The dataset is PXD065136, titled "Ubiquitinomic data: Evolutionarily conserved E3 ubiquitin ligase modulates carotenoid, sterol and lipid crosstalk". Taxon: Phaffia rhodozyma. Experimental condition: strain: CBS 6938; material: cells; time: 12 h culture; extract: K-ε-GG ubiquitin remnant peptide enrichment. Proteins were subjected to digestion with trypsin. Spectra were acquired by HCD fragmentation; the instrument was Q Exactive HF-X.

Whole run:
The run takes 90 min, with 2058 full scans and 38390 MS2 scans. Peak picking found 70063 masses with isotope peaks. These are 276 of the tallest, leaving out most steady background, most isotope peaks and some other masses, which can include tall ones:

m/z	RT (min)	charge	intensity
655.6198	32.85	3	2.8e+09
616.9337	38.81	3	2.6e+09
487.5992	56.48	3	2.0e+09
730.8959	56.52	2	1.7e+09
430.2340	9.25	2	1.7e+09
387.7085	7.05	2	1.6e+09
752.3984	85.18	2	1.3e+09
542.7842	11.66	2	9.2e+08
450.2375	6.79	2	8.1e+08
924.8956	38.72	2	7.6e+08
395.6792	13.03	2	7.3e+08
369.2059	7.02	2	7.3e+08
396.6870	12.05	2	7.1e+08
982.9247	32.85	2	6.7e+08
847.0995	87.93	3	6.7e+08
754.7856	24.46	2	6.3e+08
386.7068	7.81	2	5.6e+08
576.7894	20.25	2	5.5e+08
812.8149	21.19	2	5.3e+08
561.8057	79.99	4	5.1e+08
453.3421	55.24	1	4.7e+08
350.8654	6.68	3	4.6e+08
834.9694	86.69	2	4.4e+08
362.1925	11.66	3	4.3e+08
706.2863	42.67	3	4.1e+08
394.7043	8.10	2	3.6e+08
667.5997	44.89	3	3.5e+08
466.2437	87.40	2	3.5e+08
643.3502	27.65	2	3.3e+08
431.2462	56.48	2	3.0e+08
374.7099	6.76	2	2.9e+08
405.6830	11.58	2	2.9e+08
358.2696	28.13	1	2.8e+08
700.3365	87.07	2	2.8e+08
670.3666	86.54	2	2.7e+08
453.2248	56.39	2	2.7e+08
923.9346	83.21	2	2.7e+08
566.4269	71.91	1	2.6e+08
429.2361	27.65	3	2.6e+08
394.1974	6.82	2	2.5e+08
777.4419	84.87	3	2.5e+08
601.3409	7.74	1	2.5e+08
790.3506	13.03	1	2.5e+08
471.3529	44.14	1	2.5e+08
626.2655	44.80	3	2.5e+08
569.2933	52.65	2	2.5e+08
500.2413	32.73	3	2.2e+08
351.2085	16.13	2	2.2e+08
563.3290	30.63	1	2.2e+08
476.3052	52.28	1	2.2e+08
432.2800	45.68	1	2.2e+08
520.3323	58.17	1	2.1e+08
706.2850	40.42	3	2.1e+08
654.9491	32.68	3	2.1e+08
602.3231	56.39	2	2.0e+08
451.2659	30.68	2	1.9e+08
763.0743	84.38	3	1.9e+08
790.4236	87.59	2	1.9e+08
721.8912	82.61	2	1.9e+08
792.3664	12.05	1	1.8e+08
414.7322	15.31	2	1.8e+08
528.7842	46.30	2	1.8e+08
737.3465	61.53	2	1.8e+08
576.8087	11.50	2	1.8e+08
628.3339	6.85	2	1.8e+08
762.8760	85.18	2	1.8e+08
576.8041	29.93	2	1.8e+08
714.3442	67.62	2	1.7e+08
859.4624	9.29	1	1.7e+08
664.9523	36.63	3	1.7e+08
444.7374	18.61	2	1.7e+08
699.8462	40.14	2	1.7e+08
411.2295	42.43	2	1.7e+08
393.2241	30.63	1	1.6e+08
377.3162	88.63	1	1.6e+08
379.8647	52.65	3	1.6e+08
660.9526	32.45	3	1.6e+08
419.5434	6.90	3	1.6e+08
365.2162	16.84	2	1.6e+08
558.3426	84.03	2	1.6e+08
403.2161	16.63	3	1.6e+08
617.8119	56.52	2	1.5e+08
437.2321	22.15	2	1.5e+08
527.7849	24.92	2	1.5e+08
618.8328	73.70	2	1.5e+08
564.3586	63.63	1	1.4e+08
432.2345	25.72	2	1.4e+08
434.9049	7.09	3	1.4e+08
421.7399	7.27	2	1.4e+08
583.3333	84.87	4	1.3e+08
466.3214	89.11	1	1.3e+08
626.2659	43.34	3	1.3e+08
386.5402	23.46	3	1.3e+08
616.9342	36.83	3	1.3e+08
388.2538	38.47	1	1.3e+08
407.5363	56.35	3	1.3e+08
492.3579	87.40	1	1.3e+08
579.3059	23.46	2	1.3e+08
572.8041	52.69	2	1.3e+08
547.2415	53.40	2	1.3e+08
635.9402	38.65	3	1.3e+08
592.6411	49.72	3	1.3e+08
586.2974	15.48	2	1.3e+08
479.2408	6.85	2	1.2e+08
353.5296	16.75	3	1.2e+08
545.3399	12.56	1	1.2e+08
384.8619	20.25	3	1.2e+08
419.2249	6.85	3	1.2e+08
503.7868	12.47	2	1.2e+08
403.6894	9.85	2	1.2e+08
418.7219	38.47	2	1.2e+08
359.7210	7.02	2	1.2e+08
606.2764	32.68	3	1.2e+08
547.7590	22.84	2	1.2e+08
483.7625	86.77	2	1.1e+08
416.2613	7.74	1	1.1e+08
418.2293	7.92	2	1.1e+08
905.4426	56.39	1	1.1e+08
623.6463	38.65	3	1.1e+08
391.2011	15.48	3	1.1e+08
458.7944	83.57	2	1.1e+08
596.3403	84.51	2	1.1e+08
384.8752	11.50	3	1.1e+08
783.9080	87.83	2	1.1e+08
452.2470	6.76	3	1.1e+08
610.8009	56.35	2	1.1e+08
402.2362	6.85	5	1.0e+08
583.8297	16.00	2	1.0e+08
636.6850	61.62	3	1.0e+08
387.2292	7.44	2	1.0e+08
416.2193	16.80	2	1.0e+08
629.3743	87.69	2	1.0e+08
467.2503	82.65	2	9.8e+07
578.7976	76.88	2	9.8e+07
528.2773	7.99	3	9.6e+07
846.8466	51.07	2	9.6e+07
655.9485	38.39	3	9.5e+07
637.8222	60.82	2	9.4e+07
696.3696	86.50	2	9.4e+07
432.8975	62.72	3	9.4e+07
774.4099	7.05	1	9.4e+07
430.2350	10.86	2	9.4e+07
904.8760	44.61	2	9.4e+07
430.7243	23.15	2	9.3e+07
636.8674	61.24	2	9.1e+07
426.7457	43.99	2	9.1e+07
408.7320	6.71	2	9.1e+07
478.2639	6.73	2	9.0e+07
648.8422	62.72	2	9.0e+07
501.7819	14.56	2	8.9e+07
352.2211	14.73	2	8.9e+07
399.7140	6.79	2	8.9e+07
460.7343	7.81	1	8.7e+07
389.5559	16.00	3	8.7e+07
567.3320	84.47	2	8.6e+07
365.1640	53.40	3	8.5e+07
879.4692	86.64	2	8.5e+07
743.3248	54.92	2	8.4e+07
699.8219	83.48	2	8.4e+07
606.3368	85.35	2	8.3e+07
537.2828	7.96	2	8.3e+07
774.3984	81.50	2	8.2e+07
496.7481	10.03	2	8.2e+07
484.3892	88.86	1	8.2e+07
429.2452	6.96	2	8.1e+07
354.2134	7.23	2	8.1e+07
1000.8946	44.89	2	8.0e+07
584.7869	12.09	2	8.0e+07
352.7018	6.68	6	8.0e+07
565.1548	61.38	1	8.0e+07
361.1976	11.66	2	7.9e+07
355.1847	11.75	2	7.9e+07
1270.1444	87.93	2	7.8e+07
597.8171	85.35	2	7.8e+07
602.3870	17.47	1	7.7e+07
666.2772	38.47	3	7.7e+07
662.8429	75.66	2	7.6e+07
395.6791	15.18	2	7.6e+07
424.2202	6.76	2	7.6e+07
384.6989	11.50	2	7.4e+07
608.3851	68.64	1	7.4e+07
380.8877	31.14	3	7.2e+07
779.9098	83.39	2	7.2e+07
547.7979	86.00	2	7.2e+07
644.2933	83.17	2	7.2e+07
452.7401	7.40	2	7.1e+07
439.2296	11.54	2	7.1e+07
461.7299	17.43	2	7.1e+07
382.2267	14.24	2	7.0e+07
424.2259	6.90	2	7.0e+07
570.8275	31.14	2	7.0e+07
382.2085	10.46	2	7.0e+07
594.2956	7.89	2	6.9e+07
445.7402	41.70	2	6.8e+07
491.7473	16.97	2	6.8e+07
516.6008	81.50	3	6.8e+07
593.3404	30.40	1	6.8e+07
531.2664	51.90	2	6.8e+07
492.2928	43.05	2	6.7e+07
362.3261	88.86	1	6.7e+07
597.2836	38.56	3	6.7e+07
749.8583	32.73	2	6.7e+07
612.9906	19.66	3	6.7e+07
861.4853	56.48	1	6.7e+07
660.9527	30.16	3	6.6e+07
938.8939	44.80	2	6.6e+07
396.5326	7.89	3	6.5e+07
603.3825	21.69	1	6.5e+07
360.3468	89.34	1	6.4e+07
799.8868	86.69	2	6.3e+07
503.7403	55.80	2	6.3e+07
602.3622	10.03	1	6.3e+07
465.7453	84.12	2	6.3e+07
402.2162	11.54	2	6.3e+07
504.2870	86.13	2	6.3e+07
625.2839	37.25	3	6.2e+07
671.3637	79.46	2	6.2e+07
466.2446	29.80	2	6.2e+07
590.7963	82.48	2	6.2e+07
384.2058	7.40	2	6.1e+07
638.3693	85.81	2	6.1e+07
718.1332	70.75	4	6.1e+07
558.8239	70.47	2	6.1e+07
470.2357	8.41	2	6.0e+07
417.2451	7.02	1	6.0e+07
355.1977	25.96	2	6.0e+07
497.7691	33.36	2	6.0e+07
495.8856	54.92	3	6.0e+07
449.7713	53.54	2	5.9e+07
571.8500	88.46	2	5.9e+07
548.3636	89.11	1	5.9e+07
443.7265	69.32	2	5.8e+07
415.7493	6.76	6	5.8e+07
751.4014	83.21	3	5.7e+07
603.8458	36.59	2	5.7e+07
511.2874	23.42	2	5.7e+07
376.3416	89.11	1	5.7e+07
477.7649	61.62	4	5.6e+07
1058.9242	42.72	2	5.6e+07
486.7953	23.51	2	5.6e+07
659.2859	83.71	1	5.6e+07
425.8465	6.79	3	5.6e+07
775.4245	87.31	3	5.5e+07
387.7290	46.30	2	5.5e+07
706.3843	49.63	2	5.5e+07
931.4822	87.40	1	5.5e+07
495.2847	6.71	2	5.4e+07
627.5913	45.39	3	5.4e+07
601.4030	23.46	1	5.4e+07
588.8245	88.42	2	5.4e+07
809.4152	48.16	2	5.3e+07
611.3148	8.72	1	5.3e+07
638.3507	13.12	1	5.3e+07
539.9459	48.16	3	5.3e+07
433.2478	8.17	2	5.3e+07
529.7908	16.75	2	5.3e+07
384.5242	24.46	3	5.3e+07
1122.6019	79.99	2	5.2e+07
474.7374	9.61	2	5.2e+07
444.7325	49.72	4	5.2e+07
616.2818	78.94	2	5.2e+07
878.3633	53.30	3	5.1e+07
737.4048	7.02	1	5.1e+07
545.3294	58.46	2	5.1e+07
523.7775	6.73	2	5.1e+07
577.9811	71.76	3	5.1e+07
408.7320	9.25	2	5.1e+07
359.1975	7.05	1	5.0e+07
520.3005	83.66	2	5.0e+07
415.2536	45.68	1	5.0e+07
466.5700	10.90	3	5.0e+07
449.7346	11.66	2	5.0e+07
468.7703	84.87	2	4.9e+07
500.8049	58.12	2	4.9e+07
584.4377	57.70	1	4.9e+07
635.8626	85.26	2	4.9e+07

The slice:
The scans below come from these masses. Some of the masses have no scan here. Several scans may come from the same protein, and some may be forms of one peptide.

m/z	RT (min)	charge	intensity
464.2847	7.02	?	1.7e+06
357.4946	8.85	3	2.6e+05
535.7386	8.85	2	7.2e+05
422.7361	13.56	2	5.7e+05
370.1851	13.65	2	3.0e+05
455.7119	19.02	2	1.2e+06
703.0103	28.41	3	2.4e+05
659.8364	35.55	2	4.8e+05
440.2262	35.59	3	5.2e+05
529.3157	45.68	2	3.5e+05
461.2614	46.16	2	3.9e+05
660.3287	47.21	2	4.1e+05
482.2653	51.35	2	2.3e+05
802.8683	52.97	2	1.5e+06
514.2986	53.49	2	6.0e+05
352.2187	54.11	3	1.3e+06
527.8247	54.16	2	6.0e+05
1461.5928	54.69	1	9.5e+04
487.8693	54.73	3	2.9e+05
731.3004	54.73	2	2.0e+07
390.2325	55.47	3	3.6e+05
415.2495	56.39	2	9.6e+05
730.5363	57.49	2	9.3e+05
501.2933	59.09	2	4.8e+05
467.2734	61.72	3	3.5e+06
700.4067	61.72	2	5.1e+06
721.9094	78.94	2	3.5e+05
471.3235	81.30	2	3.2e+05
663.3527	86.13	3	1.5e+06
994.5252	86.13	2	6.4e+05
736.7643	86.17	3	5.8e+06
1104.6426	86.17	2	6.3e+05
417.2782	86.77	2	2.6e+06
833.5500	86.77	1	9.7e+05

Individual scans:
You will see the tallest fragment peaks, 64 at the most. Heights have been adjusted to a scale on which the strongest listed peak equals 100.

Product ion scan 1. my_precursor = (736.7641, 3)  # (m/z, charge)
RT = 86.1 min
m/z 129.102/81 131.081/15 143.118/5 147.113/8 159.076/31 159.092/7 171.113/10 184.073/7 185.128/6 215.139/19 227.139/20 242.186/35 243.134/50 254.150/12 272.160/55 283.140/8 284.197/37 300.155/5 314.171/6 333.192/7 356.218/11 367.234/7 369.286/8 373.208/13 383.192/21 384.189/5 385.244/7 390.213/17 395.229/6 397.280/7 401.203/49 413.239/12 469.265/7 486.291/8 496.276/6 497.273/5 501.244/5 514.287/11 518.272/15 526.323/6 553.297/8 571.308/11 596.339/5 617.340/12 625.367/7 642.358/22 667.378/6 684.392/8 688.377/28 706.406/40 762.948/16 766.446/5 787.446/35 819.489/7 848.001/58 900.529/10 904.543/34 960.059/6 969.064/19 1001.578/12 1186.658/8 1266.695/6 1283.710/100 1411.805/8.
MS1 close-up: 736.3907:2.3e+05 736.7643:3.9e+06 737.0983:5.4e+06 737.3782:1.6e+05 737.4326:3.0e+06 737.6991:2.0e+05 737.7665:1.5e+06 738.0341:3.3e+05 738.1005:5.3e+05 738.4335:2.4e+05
Candidates, best first: {"SALELGIIKPGQTIVAVQGWK": 0.99}
From: Pyruvate kinase (A0A0F7SM74, Phaffia rhodozyma)
Fragment annotation: 129.102 -> y1-H2O, 131.081 -> a2, 143.118 -> int(LG-CO), 147.113 -> y1, 159.076 -> b2, 159.092 -> imm(W), 171.113 -> int(LG), 185.128 -> int(AL), 215.139 -> int(TI), 242.186 -> int(IK), 243.134 -> int(LE), 254.150 -> b3-H2O, 272.160 -> b3, 283.140 -> int(PGQ), 284.197 -> int(LGI), 300.155 -> int(ELG), 314.171 -> int(ALE), 333.192 -> y2, 356.218 -> int(LEL), 373.208 -> a4, 383.192 -> b4-H2O, 384.189 -> int(PGQT), 385.244 -> int(TIVA), 390.213 -> y3, 397.280 -> int(LGII), 401.203 -> b4, 413.239 -> int(LELG), 486.291 -> a5, 496.276 -> b5-H2O, 497.273 -> int(PGQTI), 501.244 -> y4-NH3, 514.287 -> b5, 518.272 -> y4, 553.297 -> b6-H2O, 571.308 -> b6, 596.339 -> int(PGQTIV), 617.340 -> y5, 642.358 -> y12(2+), 684.392 -> b7, 688.377 -> y6, 706.406 -> y13(2+), 762.948 -> y14(2+), 787.446 -> y7, 819.489 -> y15(2+), 848.001 -> y16(2+), 900.529 -> y8, 904.543 -> y17(2+), 960.059 -> y18-H2O(2+), 969.064 -> y18(2+), 1001.578 -> y9, 1186.658 -> y11, 1266.695 -> y12-NH3, 1283.710 -> y12, 1411.805 -> y13

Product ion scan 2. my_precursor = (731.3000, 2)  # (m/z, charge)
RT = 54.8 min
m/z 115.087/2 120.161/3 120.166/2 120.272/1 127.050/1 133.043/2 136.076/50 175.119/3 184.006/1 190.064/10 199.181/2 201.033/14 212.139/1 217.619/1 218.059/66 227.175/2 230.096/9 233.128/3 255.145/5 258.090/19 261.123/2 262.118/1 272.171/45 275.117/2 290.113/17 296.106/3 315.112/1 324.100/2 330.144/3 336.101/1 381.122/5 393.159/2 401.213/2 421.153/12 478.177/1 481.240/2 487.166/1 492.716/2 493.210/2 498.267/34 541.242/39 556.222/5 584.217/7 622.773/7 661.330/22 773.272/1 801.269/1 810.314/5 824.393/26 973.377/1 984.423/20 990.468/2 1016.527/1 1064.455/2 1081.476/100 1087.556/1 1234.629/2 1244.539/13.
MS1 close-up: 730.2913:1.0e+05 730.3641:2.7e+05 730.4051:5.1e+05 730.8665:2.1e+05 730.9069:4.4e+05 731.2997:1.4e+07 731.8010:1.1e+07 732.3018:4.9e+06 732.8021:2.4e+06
Candidates, best first: {"GC(+57.02)YPC(+57.02)YYPEPR": 0.99}
From: Pyruvate kinase (A0A0F7SM74, Phaffia rhodozyma)
Fragment annotation: 133.043 -> imm(C(cam)), 136.076 -> imm(Y), 175.119 -> y1, 190.064 -> a2, 218.059 -> b2, 230.096 -> int(PC(+57.02)-CO), 233.128 -> int(YP-CO), 255.145 -> y2-NH3, 258.090 -> int(PC(+57.02)), 261.123 -> int(YP), 272.171 -> y2, 296.106 -> int(C(+57.02)Y-CO), 324.100 -> int(C(+57.02)Y), 381.122 -> b3, 401.213 -> y3, 421.153 -> int(C(+57.02)YP), 478.177 -> b4, 481.240 -> y4-NH3, 487.166 -> int(C(+57.02)YY), 492.716 -> y7(2+), 498.267 -> y4, 541.242 -> y8(2+), 584.217 -> int(YPC(+57.02)Y), 622.773 -> y9(2+), 661.330 -> y5, 773.272 -> a6, 801.269 -> b6, 810.314 -> int(PC(+57.02)YYPE), 824.393 -> y6, 984.423 -> y7, 1064.455 -> y8-NH3, 1081.476 -> y8, 1244.539 -> y9

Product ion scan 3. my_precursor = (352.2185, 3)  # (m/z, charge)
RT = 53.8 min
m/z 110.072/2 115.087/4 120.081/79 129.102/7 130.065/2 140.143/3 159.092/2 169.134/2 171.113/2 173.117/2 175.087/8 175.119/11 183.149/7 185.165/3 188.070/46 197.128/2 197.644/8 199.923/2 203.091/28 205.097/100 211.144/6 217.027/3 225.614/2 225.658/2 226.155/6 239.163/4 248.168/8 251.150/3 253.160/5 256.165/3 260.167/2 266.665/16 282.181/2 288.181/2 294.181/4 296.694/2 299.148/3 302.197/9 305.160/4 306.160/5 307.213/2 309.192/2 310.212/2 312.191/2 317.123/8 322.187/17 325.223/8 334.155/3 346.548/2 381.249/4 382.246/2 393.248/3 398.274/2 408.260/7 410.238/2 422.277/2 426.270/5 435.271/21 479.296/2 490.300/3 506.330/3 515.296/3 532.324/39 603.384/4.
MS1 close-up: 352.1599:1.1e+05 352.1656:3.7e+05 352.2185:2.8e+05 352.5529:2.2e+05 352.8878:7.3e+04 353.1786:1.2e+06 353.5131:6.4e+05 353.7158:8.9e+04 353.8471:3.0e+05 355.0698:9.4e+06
Candidates, best first: {"PKVPTPLFR": 0.99}
From: NADH-ubiquinone reductase complex 1 MLRQ subunit (A0A0F7SXT2, Phaffia rhodozyma)
Fragment annotation: 120.081 -> imm(F), 175.119 -> y1, 226.155 -> b2, 253.160 -> b5-H2O(2+), 266.665 -> y4(2+), 294.181 -> int(TPL-H2O), 305.160 -> y2-NH3, 307.213 -> b3-H2O, 312.191 -> int(TPL), 322.187 -> y2, 325.223 -> b3, 422.277 -> b4, 426.270 -> int(KVPT), 435.271 -> y3, 479.296 -> y8(2+), 515.296 -> y4-NH3, 532.324 -> y4

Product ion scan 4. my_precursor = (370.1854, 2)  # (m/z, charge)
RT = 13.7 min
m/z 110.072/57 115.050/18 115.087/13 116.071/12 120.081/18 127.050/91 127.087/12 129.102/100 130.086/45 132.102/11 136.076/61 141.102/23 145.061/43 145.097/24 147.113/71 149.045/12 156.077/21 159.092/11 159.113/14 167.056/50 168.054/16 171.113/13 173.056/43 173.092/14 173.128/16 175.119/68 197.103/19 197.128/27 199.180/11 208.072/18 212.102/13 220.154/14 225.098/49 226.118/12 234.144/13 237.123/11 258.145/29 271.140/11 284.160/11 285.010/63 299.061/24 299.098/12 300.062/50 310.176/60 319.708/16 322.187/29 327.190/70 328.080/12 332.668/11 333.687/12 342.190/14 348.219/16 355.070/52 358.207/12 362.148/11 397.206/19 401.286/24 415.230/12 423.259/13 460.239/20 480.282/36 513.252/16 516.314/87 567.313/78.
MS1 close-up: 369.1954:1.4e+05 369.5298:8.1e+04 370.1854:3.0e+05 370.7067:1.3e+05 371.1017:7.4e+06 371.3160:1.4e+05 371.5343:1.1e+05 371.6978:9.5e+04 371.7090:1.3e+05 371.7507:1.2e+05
Candidates, best first: {"GDSGLYK": 0.99}
From: E, gnl, RGN (A0A0F7SU52, Phaffia rhodozyma)
Fragment annotation: 129.102 -> y1-H2O, 130.086 -> y1-NH3, 136.076 -> imm(Y), 145.061 -> a2, 147.113 -> y1, 173.056 -> b2, 258.145 -> int(SGL), 284.160 -> y5(2+), 299.098 -> b4-H2O, 310.176 -> y2, 332.668 -> y6-H2O(2+), 423.259 -> y3, 480.282 -> y4, 567.313 -> y5

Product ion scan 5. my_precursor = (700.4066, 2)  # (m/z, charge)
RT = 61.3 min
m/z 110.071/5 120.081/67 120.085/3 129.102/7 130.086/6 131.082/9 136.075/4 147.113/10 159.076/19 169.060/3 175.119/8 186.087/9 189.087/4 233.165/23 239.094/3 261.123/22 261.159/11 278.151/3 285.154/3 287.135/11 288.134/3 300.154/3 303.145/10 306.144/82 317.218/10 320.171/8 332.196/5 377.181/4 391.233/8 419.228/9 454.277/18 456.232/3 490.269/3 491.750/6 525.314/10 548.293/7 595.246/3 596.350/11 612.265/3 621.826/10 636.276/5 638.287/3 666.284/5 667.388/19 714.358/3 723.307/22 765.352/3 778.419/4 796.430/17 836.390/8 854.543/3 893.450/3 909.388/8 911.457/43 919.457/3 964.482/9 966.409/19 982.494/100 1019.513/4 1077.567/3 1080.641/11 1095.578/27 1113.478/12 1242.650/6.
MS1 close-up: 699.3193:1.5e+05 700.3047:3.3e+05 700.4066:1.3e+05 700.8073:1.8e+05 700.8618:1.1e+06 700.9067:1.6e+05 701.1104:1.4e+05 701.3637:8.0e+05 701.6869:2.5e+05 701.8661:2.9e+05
Candidates, best first: {"YRPEAPILVVSR": 0.90}
From: Pyruvate kinase (A0A0F7SM74, Phaffia rhodozyma)
Fragment annotation: 136.075 -> imm(Y), 175.119 -> y1, 303.145 -> b2-NH3, 320.171 -> b2, 714.358 -> b6, 854.543 -> y8, 1080.641 -> y10
Probably co-isolated: SAFIADEAAAHGLK (2+, m/z 700.86): 147.113 -> y1, 159.076 -> b2, 306.144 -> b3, 317.218 -> y3, 419.228 -> b4, 454.277 -> y4, 490.269 -> b5, 525.314 -> y5, 596.350 -> y6, 667.388 -> y7, 796.430 -> y8, 911.457 -> y9, 982.494 -> y10, 1095.578 -> y11, 1242.650 -> y12

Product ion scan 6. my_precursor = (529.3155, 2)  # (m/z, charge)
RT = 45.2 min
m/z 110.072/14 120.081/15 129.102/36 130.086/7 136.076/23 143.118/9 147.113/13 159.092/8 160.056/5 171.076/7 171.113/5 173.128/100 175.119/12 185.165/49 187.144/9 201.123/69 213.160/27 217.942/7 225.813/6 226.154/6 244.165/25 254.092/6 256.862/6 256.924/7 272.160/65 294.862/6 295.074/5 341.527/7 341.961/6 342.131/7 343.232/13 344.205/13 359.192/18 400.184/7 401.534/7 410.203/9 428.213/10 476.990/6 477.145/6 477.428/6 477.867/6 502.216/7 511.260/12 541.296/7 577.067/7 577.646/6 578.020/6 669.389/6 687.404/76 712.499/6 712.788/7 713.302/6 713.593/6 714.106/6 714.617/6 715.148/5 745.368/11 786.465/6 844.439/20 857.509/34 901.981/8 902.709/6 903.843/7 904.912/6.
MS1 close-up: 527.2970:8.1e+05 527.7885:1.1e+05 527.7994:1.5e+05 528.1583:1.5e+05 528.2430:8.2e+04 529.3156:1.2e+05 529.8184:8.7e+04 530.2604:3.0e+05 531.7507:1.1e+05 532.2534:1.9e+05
Candidates, best first: {"TVAVPSATAIK": 0.90}
From: Ubiquitin-protein ligase (A0A0F7SQD9, Phaffia rhodozyma)
Fragment annotation: 129.102 -> y1-H2O, 130.086 -> y1-NH3, 143.118 -> int(VA-CO), 147.113 -> y1, 171.113 -> int(VA), 173.128 -> a2, 201.123 -> b2, 244.165 -> a3, 272.160 -> b3, 344.205 -> y7(2+), 428.213 -> int(PSATA), 541.296 -> int(PSATAI), 669.389 -> y7-H2O, 687.404 -> y7, 786.465 -> y8, 857.509 -> y9

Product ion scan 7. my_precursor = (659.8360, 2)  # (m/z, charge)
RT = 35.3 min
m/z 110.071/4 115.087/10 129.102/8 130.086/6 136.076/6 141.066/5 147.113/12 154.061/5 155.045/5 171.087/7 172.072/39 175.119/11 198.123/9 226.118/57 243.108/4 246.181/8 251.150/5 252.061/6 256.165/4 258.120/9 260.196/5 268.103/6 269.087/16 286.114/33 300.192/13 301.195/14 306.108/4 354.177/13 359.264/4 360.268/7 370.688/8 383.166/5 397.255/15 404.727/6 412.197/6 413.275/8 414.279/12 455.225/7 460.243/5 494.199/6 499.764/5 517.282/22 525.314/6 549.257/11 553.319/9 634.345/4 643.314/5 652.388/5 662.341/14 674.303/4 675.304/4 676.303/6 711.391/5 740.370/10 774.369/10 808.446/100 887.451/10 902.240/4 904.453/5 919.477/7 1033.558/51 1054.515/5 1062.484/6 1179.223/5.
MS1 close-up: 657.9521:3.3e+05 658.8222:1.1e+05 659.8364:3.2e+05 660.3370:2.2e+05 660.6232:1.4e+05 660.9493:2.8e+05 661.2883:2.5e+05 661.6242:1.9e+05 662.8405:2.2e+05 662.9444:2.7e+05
Candidates, best first: {"NGNPQPWQHIK": 0.99}
From: NADH-ubiquinone reductase complex 1 MLRQ subunit (A0A0F7SXT2, Phaffia rhodozyma)
Fragment annotation: 110.071 -> imm(H), 129.102 -> y1-H2O, 130.086 -> y1-NH3, 147.113 -> y1, 154.061 -> b2-H2O, 155.045 -> b2-NH3, 172.072 -> b2, 198.123 -> int(PQ-CO), 226.118 -> int(PQ), 251.150 -> int(HI), 258.120 -> a3, 260.196 -> y2, 268.103 -> b3-H2O, 269.087 -> b3-NH3, 286.114 -> b3, 383.166 -> b4, 397.255 -> y3, 404.727 -> y6(2+), 412.197 -> int(QPW), 460.243 -> y7-NH3(2+), 494.199 -> b5-NH3, 517.282 -> y8(2+), 525.314 -> y4, 549.257 -> int(PWQH), 662.341 -> int(PWQHI), 711.391 -> y5, 774.369 -> int(PQPWQH), 808.446 -> y6, 919.477 -> y7-NH3, 1033.558 -> y8

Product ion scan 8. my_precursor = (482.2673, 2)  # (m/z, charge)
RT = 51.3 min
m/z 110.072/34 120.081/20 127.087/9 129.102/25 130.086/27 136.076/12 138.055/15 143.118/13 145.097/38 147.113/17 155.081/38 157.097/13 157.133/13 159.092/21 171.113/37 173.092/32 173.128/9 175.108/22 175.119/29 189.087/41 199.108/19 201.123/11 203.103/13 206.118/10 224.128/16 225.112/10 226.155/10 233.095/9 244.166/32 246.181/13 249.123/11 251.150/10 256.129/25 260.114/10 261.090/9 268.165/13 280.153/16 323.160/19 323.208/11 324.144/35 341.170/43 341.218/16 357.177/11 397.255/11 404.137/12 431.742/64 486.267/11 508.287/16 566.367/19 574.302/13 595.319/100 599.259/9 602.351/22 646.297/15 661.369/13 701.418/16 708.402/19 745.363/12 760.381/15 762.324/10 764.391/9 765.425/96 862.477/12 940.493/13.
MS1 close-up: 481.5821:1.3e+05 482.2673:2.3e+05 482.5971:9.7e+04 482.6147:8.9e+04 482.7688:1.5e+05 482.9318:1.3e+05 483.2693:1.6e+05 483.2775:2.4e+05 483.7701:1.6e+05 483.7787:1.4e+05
Candidates, best first: {"TPGISAYVR": 0.99}
From: Uncharacterized conserved protein (A0A0F7SF54, Phaffia rhodozyma)
Fragment annotation: 136.076 -> imm(Y), 171.113 -> a2, 175.119 -> y1, 199.108 -> b2, 256.129 -> b3, 268.165 -> int(PGI), 431.742 -> y8(2+), 508.287 -> y4, 595.319 -> y5, 708.402 -> y6, 765.425 -> y7, 862.477 -> y8

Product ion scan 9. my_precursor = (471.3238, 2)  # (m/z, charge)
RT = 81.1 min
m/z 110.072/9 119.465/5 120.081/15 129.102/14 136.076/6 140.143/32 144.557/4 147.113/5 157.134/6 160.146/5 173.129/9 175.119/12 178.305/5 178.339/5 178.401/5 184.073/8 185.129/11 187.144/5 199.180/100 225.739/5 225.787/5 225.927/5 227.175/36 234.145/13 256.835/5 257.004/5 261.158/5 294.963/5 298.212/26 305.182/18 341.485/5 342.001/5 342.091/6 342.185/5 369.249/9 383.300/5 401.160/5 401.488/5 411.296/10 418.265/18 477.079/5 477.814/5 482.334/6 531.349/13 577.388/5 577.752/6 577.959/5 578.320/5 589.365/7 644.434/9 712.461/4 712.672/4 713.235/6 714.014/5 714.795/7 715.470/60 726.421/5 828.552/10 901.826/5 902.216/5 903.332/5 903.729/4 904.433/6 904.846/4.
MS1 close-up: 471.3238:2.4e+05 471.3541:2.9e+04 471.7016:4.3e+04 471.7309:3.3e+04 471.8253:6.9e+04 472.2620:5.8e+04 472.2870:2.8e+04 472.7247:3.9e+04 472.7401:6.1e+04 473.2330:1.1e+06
Candidates, best first: {"IIALILASK": 0.99}
From: Transcription initiation factor TFIID, subunit TAF9 (Also component of histone acetyltransferase SAGA) (A0A0F7SL45, Phaffia rhodozyma)
Fragment annotation: 129.102 -> y1-H2O, 147.113 -> y1, 157.134 -> int(IA-CO), 185.129 -> int(IA), 199.180 -> a2, 227.175 -> b2, 234.145 -> y2, 298.212 -> b3, 305.182 -> y3, 383.300 -> a4, 411.296 -> b4, 418.265 -> y4, 531.349 -> y5, 644.434 -> y6, 715.470 -> y7, 828.552 -> y8

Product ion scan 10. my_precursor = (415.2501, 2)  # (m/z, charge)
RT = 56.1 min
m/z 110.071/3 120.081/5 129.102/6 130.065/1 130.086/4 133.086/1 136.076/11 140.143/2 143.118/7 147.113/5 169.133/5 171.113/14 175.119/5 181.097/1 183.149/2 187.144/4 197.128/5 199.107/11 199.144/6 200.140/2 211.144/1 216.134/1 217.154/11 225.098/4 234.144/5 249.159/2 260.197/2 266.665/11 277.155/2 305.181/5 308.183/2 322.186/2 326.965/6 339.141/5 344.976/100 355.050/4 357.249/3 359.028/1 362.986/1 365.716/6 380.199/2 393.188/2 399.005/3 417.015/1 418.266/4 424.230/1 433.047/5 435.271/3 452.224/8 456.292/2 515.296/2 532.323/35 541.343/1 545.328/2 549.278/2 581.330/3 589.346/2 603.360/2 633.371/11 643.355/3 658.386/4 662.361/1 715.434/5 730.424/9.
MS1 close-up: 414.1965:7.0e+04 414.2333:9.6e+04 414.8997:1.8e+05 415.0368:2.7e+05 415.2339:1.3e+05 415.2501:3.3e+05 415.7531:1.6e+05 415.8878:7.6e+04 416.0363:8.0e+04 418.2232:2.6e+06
Compared with scan 3, the neutral mass is about 225.15 Da lighter. Shared peaks include that scan's y1, y2, y3, y4 and y4(2+). Moved by the same mass: that scan's b4 to 197.128 (b2 here).
Candidates, best first: {"VPTPLFR": 0.99}
From: NADH-ubiquinone reductase complex 1 MLRQ subunit (A0A0F7SXT2, Phaffia rhodozyma)
Fragment annotation: 120.081 -> imm(F), 169.133 -> a2, 175.119 -> y1, 197.128 -> b2, 266.665 -> y4(2+), 308.183 -> y5-H2O(2+), 322.186 -> y2, 365.716 -> y6(2+), 435.271 -> y3, 515.296 -> y4-NH3, 532.323 -> y4, 633.371 -> y5, 730.424 -> y6

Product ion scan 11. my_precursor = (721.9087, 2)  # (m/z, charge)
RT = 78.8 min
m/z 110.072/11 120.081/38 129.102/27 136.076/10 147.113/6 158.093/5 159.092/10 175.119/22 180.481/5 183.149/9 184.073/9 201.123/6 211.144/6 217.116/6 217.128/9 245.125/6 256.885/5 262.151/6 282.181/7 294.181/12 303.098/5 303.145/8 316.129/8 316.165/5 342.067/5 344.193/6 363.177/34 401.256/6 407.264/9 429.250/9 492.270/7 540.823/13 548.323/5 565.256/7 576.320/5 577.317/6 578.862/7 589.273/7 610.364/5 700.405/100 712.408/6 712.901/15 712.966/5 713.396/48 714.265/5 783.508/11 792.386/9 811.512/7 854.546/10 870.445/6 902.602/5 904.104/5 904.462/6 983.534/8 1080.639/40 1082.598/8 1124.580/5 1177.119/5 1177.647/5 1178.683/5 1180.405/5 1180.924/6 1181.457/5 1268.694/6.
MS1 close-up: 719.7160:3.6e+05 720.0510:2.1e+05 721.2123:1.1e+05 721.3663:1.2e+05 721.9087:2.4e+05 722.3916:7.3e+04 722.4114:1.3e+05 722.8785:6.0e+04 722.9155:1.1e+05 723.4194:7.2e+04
Compared with scan 5, the neutral mass is about 43.00 Da heavier. Recurring here: that scan's y1, y8 and y10. Shifted by that mass: scan 5's b2 to 363.177.
Candidates, best first: {"(+43.01)-YRPEAPILVVSR": 0.75}
From: Pyruvate kinase (A0A0F7SM74, Phaffia rhodozyma), if the peptide is right
Fragment annotation: 136.076 -> imm(Y), 158.093 -> y1-NH3, 175.119 -> y1, 245.125 -> y2-NH3, 262.151 -> y2, 282.181 -> int(API), 344.193 -> y3-NH3, 363.177 -> b2, 492.270 -> b8(2+), 540.823 -> y10(2+), 589.273 -> b4, 610.364 -> y11-NH3(2+), 712.901 -> precursor-H2O(2+), 713.396 -> precursor-NH3(2+), 783.508 -> y7, 854.546 -> y8, 870.445 -> b7, 983.534 -> b8, 1080.639 -> y10, 1082.598 -> b9, 1268.694 -> b11

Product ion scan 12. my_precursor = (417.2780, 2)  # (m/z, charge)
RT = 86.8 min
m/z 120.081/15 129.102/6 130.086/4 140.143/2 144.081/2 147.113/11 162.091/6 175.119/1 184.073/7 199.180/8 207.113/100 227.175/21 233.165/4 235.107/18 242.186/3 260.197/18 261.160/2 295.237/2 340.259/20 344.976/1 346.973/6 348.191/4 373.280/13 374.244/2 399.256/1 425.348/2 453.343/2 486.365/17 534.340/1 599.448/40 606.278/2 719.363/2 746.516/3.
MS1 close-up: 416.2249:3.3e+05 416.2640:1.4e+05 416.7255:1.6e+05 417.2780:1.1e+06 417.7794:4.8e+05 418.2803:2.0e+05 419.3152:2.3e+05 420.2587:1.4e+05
Candidates, best first: {"SFLLLLK": 0.99}
From: Uncharacterized conserved protein (A0A0F7SF54, Phaffia rhodozyma)
Fragment annotation: 120.081 -> imm(F), 129.102 -> y1-H2O, 130.086 -> y1-NH3, 147.113 -> y1, 199.180 -> int(LL-CO), 207.113 -> a2, 227.175 -> int(LL), 233.165 -> int(FL-CO), 235.107 -> b2, 242.186 -> y2-H2O, 260.197 -> y2, 261.160 -> int(FL), 340.259 -> int(LLL), 348.191 -> b3, 373.280 -> y3, 374.244 -> int(FLL), 453.343 -> int(LLLL), 486.365 -> y4, 599.448 -> y5, 746.516 -> y6

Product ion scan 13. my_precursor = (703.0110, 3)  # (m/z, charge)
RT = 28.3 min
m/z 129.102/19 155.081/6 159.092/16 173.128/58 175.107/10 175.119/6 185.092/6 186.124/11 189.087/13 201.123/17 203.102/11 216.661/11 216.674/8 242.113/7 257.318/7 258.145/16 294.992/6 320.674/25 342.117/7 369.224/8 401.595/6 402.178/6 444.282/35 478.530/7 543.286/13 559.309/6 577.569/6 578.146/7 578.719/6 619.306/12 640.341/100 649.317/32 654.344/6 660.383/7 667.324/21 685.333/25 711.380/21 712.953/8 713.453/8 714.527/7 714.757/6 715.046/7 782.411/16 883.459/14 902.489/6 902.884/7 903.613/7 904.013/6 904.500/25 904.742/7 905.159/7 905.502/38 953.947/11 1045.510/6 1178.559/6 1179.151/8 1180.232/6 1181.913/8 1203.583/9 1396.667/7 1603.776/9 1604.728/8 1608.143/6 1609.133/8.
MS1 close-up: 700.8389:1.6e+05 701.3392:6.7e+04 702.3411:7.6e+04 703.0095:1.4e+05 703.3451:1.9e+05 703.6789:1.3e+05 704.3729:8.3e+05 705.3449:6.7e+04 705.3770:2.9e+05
Candidates, best first: {"SLGASASHGPNSSATAAPSSPPR": 0.90}
From: Uncharacterized conserved protein (A0A0F7SF54, Phaffia rhodozyma)
Fragment annotation: 173.128 -> a2, 175.119 -> y1, 201.123 -> b2, 258.145 -> b3, 320.674 -> y6(2+), 369.224 -> y3, 543.286 -> y5, 640.341 -> y6, 711.380 -> y7, 782.411 -> y8, 883.459 -> y9, 953.947 -> y21(2+)

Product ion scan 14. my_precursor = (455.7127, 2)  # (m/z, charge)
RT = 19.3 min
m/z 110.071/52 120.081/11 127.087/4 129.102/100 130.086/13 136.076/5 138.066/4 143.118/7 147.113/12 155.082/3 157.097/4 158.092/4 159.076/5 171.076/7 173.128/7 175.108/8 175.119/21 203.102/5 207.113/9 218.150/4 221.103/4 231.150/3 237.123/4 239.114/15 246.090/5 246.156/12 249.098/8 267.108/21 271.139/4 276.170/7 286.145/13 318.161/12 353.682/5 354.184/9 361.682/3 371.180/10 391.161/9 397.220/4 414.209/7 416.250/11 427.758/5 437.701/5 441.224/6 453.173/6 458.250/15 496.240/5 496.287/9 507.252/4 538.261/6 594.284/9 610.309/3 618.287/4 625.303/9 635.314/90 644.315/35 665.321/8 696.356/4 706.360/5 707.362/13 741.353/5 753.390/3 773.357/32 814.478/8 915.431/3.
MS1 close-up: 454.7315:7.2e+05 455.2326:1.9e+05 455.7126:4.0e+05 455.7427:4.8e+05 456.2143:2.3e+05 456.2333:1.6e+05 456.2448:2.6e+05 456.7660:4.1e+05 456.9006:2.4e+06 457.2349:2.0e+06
Candidates, best first: {"HEGEPWR": 0.95}
From: NADH-ubiquinone reductase complex 1 MLRQ subunit (A0A0F7SXT2, Phaffia rhodozyma)
Fragment annotation: 110.071 -> imm(H), 158.092 -> y1-NH3, 175.119 -> y1, 239.114 -> a2, 249.098 -> b2-H2O, 267.108 -> b2, 441.224 -> y3-NH3, 453.173 -> b4, 458.250 -> y3, 644.315 -> y5, 773.357 -> y6

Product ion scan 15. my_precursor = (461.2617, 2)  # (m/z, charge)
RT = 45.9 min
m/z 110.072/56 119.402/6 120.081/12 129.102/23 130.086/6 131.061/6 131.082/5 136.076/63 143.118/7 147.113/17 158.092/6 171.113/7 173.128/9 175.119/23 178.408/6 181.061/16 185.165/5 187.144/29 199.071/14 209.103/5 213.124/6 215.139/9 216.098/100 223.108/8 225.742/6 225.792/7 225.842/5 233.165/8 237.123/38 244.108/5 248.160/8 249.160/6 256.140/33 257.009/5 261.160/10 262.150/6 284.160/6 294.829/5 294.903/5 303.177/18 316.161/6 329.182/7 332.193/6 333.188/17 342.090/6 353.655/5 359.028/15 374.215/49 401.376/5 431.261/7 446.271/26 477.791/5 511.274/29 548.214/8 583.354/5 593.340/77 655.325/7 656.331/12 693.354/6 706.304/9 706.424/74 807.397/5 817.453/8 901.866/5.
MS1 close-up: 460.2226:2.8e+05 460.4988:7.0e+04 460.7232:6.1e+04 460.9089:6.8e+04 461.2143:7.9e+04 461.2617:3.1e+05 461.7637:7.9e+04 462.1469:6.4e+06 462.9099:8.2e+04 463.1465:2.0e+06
Candidates, best first: {"SQIFLASR": 0.99}
From: NADH:ubiquinone oxidoreductase, NDUFA9/39kDa subunit (A0A0F7SWF4, Phaffia rhodozyma)
Fragment annotation: 120.081 -> imm(F), 158.092 -> y1-NH3, 175.119 -> y1, 199.071 -> b2-NH3, 216.098 -> b2, 262.150 -> y2, 316.161 -> y3-NH3, 329.182 -> b3, 333.188 -> y3, 446.271 -> y4, 593.340 -> y5, 706.424 -> y6, 817.453 -> y7-NH3

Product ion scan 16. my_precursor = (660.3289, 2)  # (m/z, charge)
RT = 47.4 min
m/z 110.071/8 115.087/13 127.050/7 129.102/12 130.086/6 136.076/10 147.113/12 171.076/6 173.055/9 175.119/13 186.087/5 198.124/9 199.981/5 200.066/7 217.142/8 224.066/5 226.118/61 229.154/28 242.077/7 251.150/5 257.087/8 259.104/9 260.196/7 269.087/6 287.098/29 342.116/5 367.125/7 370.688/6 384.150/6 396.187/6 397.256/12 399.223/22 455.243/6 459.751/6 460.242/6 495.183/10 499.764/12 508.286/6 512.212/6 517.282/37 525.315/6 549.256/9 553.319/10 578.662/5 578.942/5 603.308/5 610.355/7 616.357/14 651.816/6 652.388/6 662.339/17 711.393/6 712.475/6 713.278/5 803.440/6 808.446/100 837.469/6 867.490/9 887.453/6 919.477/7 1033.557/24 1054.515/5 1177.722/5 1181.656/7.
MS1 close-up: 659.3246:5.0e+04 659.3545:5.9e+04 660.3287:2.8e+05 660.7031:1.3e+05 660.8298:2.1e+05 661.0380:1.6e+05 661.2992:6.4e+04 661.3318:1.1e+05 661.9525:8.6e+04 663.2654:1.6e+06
Relative to scan 7, this peptide measures about 0.99 Da heavier. Recurring here: scan 7's y1, y2, y3, y4, y5, y6, y8 and y8(2+). Moved by the same mass: scan 7's b2 to 173.055, b3 to 287.098, b4 to 384.150.
Candidates, best first: {"N(+0.98)GNPQPWQHIK": 0.80, "NGN(+0.98)PQPWQHIK": 0.05}
From: NADH-ubiquinone reductase complex 1 MLRQ subunit (A0A0F7SXT2, Phaffia rhodozyma)
Fragment annotation, taking the likeliest candidate: 110.071 -> imm(H), 129.102 -> y1-H2O, 130.086 -> y1-NH3, 147.113 -> y1, 173.055 -> b2, 198.124 -> int(PQ-CO), 226.118 -> int(PQ), 251.150 -> int(HI), 259.104 -> a3, 260.196 -> y2, 269.087 -> b3-H2O, 287.098 -> b3, 367.125 -> b4-NH3, 384.150 -> b4, 397.256 -> y3, 460.242 -> y7-NH3(2+), 495.183 -> b5-NH3, 508.286 -> y4-NH3, 512.212 -> b5, 517.282 -> y8(2+), 525.315 -> y4, 549.256 -> int(PWQH), 651.816 -> precursor-NH3(2+), 662.339 -> int(PWQHI), 711.393 -> y5, 808.446 -> y6, 919.477 -> y7-NH3, 1033.557 -> y8

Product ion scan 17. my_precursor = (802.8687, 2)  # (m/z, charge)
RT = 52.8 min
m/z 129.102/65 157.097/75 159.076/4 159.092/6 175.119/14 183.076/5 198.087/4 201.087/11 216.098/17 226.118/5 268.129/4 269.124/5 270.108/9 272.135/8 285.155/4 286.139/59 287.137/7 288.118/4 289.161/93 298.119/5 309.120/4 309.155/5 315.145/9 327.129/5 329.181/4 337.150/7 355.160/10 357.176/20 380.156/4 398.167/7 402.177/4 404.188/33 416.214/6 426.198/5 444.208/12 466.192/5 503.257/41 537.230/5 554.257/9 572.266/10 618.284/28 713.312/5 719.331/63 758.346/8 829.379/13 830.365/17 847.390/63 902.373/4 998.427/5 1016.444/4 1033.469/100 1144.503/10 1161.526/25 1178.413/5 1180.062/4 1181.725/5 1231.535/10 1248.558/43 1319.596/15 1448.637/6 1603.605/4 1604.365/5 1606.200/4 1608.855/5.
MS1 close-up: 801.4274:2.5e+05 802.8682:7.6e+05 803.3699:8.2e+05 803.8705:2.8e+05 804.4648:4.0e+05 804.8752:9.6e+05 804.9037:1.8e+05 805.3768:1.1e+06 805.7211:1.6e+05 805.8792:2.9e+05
Candidates, best first: {"GVEASQWQTDVDNR": 0.99}
From: Pyruvate kinase (A0A0F7SM74, Phaffia rhodozyma)
Fragment annotation: 129.102 -> a2, 157.097 -> b2, 159.076 -> int(AS), 159.092 -> imm(W), 175.119 -> y1, 183.076 -> int(EA-H2O), 198.087 -> int(SQ-H2O), 201.087 -> int(EA), 216.098 -> int(SQ), 268.129 -> b3-H2O, 269.124 -> int(ASQ-H2O), 270.108 -> int(EAS-H2O), 272.135 -> y2-NH3, 286.139 -> b3, 287.137 -> int(ASQ), 288.118 -> int(EAS), 289.161 -> y2, 315.145 -> int(QW), 329.181 -> a4, 357.176 -> b4, 402.177 -> int(SQW), 404.188 -> y3, 416.214 -> a5, 426.198 -> b5-H2O, 444.208 -> b5, 503.257 -> y4, 554.257 -> b6-H2O, 572.266 -> b6, 618.284 -> y5, 719.331 -> y6, 758.346 -> b7, 829.379 -> y7-H2O, 830.365 -> y7-NH3, 847.390 -> y7, 1016.444 -> y8-NH3, 1033.469 -> y8, 1144.503 -> y9-NH3, 1161.526 -> y9, 1231.535 -> y10-NH3, 1248.558 -> y10, 1319.596 -> y11, 1448.637 -> y12

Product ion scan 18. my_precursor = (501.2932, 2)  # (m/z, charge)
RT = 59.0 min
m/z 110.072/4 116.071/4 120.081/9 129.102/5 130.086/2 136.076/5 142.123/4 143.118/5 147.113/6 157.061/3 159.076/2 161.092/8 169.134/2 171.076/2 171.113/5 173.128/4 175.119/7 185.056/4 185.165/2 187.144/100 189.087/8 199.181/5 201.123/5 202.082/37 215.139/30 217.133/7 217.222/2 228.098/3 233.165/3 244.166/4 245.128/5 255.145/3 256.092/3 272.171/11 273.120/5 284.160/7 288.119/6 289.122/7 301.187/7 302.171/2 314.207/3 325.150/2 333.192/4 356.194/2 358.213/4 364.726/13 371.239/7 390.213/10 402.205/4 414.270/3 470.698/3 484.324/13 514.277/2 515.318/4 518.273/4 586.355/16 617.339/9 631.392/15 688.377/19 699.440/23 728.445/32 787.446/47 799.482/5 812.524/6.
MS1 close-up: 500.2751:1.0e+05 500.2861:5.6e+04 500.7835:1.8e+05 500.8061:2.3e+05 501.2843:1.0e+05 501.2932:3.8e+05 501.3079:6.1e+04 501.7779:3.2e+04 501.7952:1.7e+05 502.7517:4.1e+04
Against scan 1, the neutral mass is about 1206.70 Da lighter. Recurring here: that scan's y1, y2, y3, y4, y5, y6 and y7.
Candidates, best first: {"TIVAVQGWK": 0.99}
From: Pyruvate kinase (A0A0F7SM74, Phaffia rhodozyma)
Fragment annotation: 129.102 -> y1-H2O, 130.086 -> y1-NH3, 147.113 -> y1, 187.144 -> a2, 215.139 -> b2, 314.207 -> b3, 333.192 -> y2, 356.194 -> int(AVQG), 390.213 -> y3, 518.273 -> y4, 617.339 -> y5, 688.377 -> y6, 787.446 -> y7

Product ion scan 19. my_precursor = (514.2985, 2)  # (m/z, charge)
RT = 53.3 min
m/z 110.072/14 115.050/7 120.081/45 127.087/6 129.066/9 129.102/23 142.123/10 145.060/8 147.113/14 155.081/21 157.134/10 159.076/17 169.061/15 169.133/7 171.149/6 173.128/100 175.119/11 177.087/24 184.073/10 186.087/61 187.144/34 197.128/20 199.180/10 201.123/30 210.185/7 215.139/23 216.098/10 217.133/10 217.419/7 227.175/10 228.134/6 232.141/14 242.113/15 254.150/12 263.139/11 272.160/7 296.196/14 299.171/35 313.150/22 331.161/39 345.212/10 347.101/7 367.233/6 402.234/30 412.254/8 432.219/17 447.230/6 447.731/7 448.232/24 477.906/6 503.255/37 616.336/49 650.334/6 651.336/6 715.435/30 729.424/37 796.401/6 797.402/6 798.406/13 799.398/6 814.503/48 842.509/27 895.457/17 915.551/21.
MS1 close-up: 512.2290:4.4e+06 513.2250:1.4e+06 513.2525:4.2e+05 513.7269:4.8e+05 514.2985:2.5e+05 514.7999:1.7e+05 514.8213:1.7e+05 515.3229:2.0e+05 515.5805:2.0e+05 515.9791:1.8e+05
Candidates, best first: {"GQLLLAAEGR": 0.99}
From: E, gnl, RGN (A0A0F7SU52, Phaffia rhodozyma)
Fragment annotation: 169.061 -> b2-NH3, 175.119 -> y1, 186.087 -> b2, 232.141 -> y2, 299.171 -> b3, 412.254 -> b4, 432.219 -> y4, 503.255 -> y5, 616.336 -> y6, 729.424 -> y7, 842.509 -> y8

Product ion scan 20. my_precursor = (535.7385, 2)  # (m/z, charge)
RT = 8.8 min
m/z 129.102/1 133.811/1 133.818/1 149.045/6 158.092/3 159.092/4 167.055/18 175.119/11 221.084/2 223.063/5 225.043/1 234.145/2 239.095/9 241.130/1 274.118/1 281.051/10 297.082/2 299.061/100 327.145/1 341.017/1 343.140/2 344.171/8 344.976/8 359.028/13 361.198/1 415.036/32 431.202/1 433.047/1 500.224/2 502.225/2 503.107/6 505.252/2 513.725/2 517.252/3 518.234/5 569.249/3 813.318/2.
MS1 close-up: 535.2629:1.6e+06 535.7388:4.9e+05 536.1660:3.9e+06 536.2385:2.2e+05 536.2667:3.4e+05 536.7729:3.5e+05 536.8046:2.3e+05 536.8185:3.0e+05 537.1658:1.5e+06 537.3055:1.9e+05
Candidates, best first: {"TREDYC(+57.02)AR": 0.90}
From: Uncharacterized conserved protein (A0A0F7SF54, Phaffia rhodozyma)
Fragment annotation: 158.092 -> y1-NH3, 175.119 -> y1, 241.130 -> b2-NH3, 502.225 -> b4, 569.249 -> y4, 813.318 -> y6

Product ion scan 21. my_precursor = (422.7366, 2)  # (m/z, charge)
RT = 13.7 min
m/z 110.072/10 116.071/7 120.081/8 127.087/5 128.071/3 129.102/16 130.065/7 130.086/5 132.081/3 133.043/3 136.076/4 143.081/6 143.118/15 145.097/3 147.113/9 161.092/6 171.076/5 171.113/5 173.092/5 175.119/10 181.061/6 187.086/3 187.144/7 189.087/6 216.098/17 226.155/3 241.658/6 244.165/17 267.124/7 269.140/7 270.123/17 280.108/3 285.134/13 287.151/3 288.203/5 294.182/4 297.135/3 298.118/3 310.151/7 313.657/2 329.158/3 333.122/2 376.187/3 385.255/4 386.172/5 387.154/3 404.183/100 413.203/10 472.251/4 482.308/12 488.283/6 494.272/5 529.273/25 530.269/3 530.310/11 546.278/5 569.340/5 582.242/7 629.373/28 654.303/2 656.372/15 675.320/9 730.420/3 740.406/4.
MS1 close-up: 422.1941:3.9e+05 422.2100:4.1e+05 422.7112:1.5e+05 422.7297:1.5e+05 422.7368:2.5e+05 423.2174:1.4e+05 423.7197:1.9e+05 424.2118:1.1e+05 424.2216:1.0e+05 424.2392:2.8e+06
Candidates, best first: {"SQVNQLR": 0.90}
From: NADH:ubiquinone oxidoreductase, NDUFA9/39kDa subunit (A0A0F7SWF4, Phaffia rhodozyma)
Fragment annotation: 175.119 -> y1, 216.098 -> b2, 288.203 -> y2, 530.310 -> y4, 629.373 -> y5, 740.406 -> y6-NH3

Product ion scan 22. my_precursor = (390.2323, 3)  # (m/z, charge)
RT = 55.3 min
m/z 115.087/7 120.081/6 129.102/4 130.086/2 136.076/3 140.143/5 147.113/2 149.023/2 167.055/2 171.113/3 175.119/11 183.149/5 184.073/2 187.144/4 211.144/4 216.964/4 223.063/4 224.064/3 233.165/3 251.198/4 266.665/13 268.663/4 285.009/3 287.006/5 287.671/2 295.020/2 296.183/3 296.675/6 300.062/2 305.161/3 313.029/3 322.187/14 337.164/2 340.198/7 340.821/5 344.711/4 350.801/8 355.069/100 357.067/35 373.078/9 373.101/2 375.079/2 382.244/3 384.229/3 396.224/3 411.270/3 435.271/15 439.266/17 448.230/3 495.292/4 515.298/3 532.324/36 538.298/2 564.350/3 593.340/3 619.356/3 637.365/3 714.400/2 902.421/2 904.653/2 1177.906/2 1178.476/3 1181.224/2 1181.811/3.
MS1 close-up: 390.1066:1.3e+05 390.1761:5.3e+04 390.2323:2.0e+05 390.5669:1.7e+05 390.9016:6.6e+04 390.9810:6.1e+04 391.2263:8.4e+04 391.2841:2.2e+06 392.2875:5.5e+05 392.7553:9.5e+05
Against scan 3, this peptide measures about 114.04 Da heavier. The peaks in common include scan 3's y1, y2, y3, y4 and y4(2+). Shifted by that mass: that scan's b2 to 340.198, b3 to 439.266.
Candidates, best first: {"PK(+114.04)VPTPLFR": 0.99}
From: NADH-ubiquinone reductase complex 1 MLRQ subunit (A0A0F7SXT2, Phaffia rhodozyma)
Fragment annotation: 120.081 -> imm(F), 175.119 -> y1, 266.665 -> y4(2+), 268.663 -> b4(2+), 305.161 -> y2-NH3, 322.187 -> y2, 340.198 -> b2, 384.229 -> precursor-H2O(3+), 411.270 -> a3, 435.271 -> y3, 439.266 -> b3, 515.298 -> y4-NH3, 532.324 -> y4, 619.356 -> b5-H2O, 637.365 -> b5

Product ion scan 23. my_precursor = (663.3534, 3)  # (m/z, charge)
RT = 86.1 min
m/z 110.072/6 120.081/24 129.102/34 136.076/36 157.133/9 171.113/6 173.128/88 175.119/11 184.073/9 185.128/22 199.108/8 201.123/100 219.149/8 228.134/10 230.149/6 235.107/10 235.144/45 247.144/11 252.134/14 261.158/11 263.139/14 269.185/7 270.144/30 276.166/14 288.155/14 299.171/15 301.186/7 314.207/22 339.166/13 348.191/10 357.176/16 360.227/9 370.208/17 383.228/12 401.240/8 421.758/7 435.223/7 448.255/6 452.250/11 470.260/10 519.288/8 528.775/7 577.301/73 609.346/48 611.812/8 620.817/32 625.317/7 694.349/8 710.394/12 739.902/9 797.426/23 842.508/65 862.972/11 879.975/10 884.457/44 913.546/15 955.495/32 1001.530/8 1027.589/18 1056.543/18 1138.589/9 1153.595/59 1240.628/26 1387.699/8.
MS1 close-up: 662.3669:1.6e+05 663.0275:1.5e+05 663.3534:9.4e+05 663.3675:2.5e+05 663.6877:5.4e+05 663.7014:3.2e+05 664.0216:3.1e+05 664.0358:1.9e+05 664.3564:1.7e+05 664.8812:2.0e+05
Candidates, best first: {"SLLSSLFSPTASSTPHVTR": 0.99}
From: Uncharacterized conserved protein (A0A0F7SF54, Phaffia rhodozyma)
Fragment annotation: 110.072 -> imm(H), 120.081 -> imm(F), 171.113 -> int(PT-CO), 173.128 -> a2, 175.119 -> y1, 199.108 -> int(PT), 201.123 -> b2, 235.107 -> int(FS), 252.134 -> int(PTA-H2O), 261.158 -> int(LF), 270.144 -> int(PTA), 276.166 -> y2, 288.155 -> int(LSS), 314.207 -> b3, 348.191 -> int(SLF), 357.176 -> int(SPTA), 383.228 -> b4-H2O, 401.240 -> b4, 435.223 -> int(SSLF), 470.260 -> b5-H2O, 528.775 -> y10(2+), 577.301 -> y11(2+), 609.346 -> y5, 611.812 -> y12-H2O(2+), 620.817 -> y12(2+), 694.349 -> y13(2+), 710.394 -> y6, 797.426 -> y7, 884.457 -> y8, 955.495 -> y9, 1056.543 -> y10, 1153.595 -> y11, 1240.628 -> y12, 1387.699 -> y13
Probably co-isolated: IALNAPLLSLSGR (2+, m/z 662.90): 185.128 -> b2, 519.288 -> y5, 842.508 -> y8, 913.546 -> y9, 1027.589 -> y10

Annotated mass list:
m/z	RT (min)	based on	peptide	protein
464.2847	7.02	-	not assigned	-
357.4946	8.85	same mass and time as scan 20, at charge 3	TREDYC(+57.02)AR	Uncharacterized conserved protein (A0A0F7SF54)
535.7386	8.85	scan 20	TREDYC(+57.02)AR	Uncharacterized conserved protein (A0A0F7SF54)
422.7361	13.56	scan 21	SQVNQLR	NADH:ubiquinone oxidoreductase, NDUFA9/39kDa subunit (A0A0F7SWF4)
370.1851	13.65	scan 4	GDSGLYK	E, gnl, RGN (A0A0F7SU52)
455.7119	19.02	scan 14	HEGEPWR	NADH-ubiquinone reductase complex 1 MLRQ subunit (A0A0F7SXT2)
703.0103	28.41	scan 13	SLGASASHGPNSSATAAPSSPPR	Uncharacterized conserved protein (A0A0F7SF54)
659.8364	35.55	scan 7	NGNPQPWQHIK	NADH-ubiquinone reductase complex 1 MLRQ subunit (A0A0F7SXT2)
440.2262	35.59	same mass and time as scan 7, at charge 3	NGNPQPWQHIK	NADH-ubiquinone reductase complex 1 MLRQ subunit (A0A0F7SXT2)
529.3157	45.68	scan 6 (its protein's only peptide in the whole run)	TVAVPSATAIK	Ubiquitin-protein ligase (A0A0F7SQD9) (rests on one peptide)
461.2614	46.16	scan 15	SQIFLASR	NADH:ubiquinone oxidoreductase, NDUFA9/39kDa subunit (A0A0F7SWF4)
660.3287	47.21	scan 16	N(+0.98)GNPQPWQHIK (site uncertain)	NADH-ubiquinone reductase complex 1 MLRQ subunit (A0A0F7SXT2)
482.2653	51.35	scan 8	TPGISAYVR	Uncharacterized conserved protein (A0A0F7SF54)
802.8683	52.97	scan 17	GVEASQWQTDVDNR	Pyruvate kinase (A0A0F7SM74)
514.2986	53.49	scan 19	GQLLLAAEGR	E, gnl, RGN (A0A0F7SU52)
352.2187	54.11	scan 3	PKVPTPLFR	NADH-ubiquinone reductase complex 1 MLRQ subunit (A0A0F7SXT2)
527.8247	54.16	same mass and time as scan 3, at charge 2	PKVPTPLFR	NADH-ubiquinone reductase complex 1 MLRQ subunit (A0A0F7SXT2)
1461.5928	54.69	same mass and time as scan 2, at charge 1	GC(+57.02)YPC(+57.02)YYPEPR	Pyruvate kinase (A0A0F7SM74)
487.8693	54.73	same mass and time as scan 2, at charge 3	GC(+57.02)YPC(+57.02)YYPEPR	Pyruvate kinase (A0A0F7SM74)
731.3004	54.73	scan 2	GC(+57.02)YPC(+57.02)YYPEPR	Pyruvate kinase (A0A0F7SM74)
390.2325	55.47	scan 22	PK(+114.04)VPTPLFR	NADH-ubiquinone reductase complex 1 MLRQ subunit (A0A0F7SXT2)
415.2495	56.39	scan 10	VPTPLFR	NADH-ubiquinone reductase complex 1 MLRQ subunit (A0A0F7SXT2)
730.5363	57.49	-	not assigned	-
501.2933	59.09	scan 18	TIVAVQGWK	Pyruvate kinase (A0A0F7SM74)
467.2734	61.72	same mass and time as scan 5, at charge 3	YRPEAPILVVSR	Pyruvate kinase (A0A0F7SM74)
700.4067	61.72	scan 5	YRPEAPILVVSR	Pyruvate kinase (A0A0F7SM74)
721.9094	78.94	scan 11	(+43.01)-YRPEAPILVVSR (uncertain)	Pyruvate kinase (A0A0F7SM74), if the peptide is right
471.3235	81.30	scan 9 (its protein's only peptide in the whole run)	IIALILASK	Transcription initiation factor TFIID, subunit TAF9 (Also component of histone acetyltransferase SAGA) (A0A0F7SL45) (rests on one peptide)
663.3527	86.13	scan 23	SLLSSLFSPTASSTPHVTR	Uncharacterized conserved protein (A0A0F7SF54)
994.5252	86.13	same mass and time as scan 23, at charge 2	SLLSSLFSPTASSTPHVTR	Uncharacterized conserved protein (A0A0F7SF54)
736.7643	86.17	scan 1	SALELGIIKPGQTIVAVQGWK	Pyruvate kinase (A0A0F7SM74)
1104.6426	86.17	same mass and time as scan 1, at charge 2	SALELGIIKPGQTIVAVQGWK	Pyruvate kinase (A0A0F7SM74)
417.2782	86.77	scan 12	SFLLLLK	Uncharacterized conserved protein (A0A0F7SF54)
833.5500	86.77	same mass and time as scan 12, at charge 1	SFLLLLK	Uncharacterized conserved protein (A0A0F7SF54)

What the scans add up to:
- Scans 1, 2, 5, 17 and 18: 5 peptides of Pyruvate kinase (A0A0F7SM74, Phaffia rhodozyma). These scans cover residues 428-439, 452-476 and 483-503 of its 534 residues. Scan 11 may belong here too.
- Scans 3, 7, 10, 14, 16 and 22: 4 peptides of NADH-ubiquinone reductase complex 1 MLRQ subunit (A0A0F7SXT2, Phaffia rhodozyma). These scans cover residues 2-10, 67-77 and 91-97 of its 101 residues.
- Scans 4 and 19: 2 peptides of E, gnl, RGN (A0A0F7SU52, Phaffia rhodozyma). These scans cover residues 124-130 and 173-182 of its 402 residues.
- Scans 8, 12, 13, 20 and 23: 5 peptides of Uncharacterized conserved protein (A0A0F7SF54, Phaffia rhodozyma). These scans cover residues 22-40, 508-530, 681-687, 851-859 and 1251-1258 of its 2152 residues.
- Scans 15 and 21: 2 peptides of NADH:ubiquinone oxidoreductase, NDUFA9/39kDa subunit (A0A0F7SWF4, Phaffia rhodozyma). These scans cover residues 34-41 and 282-288 of its 365 residues.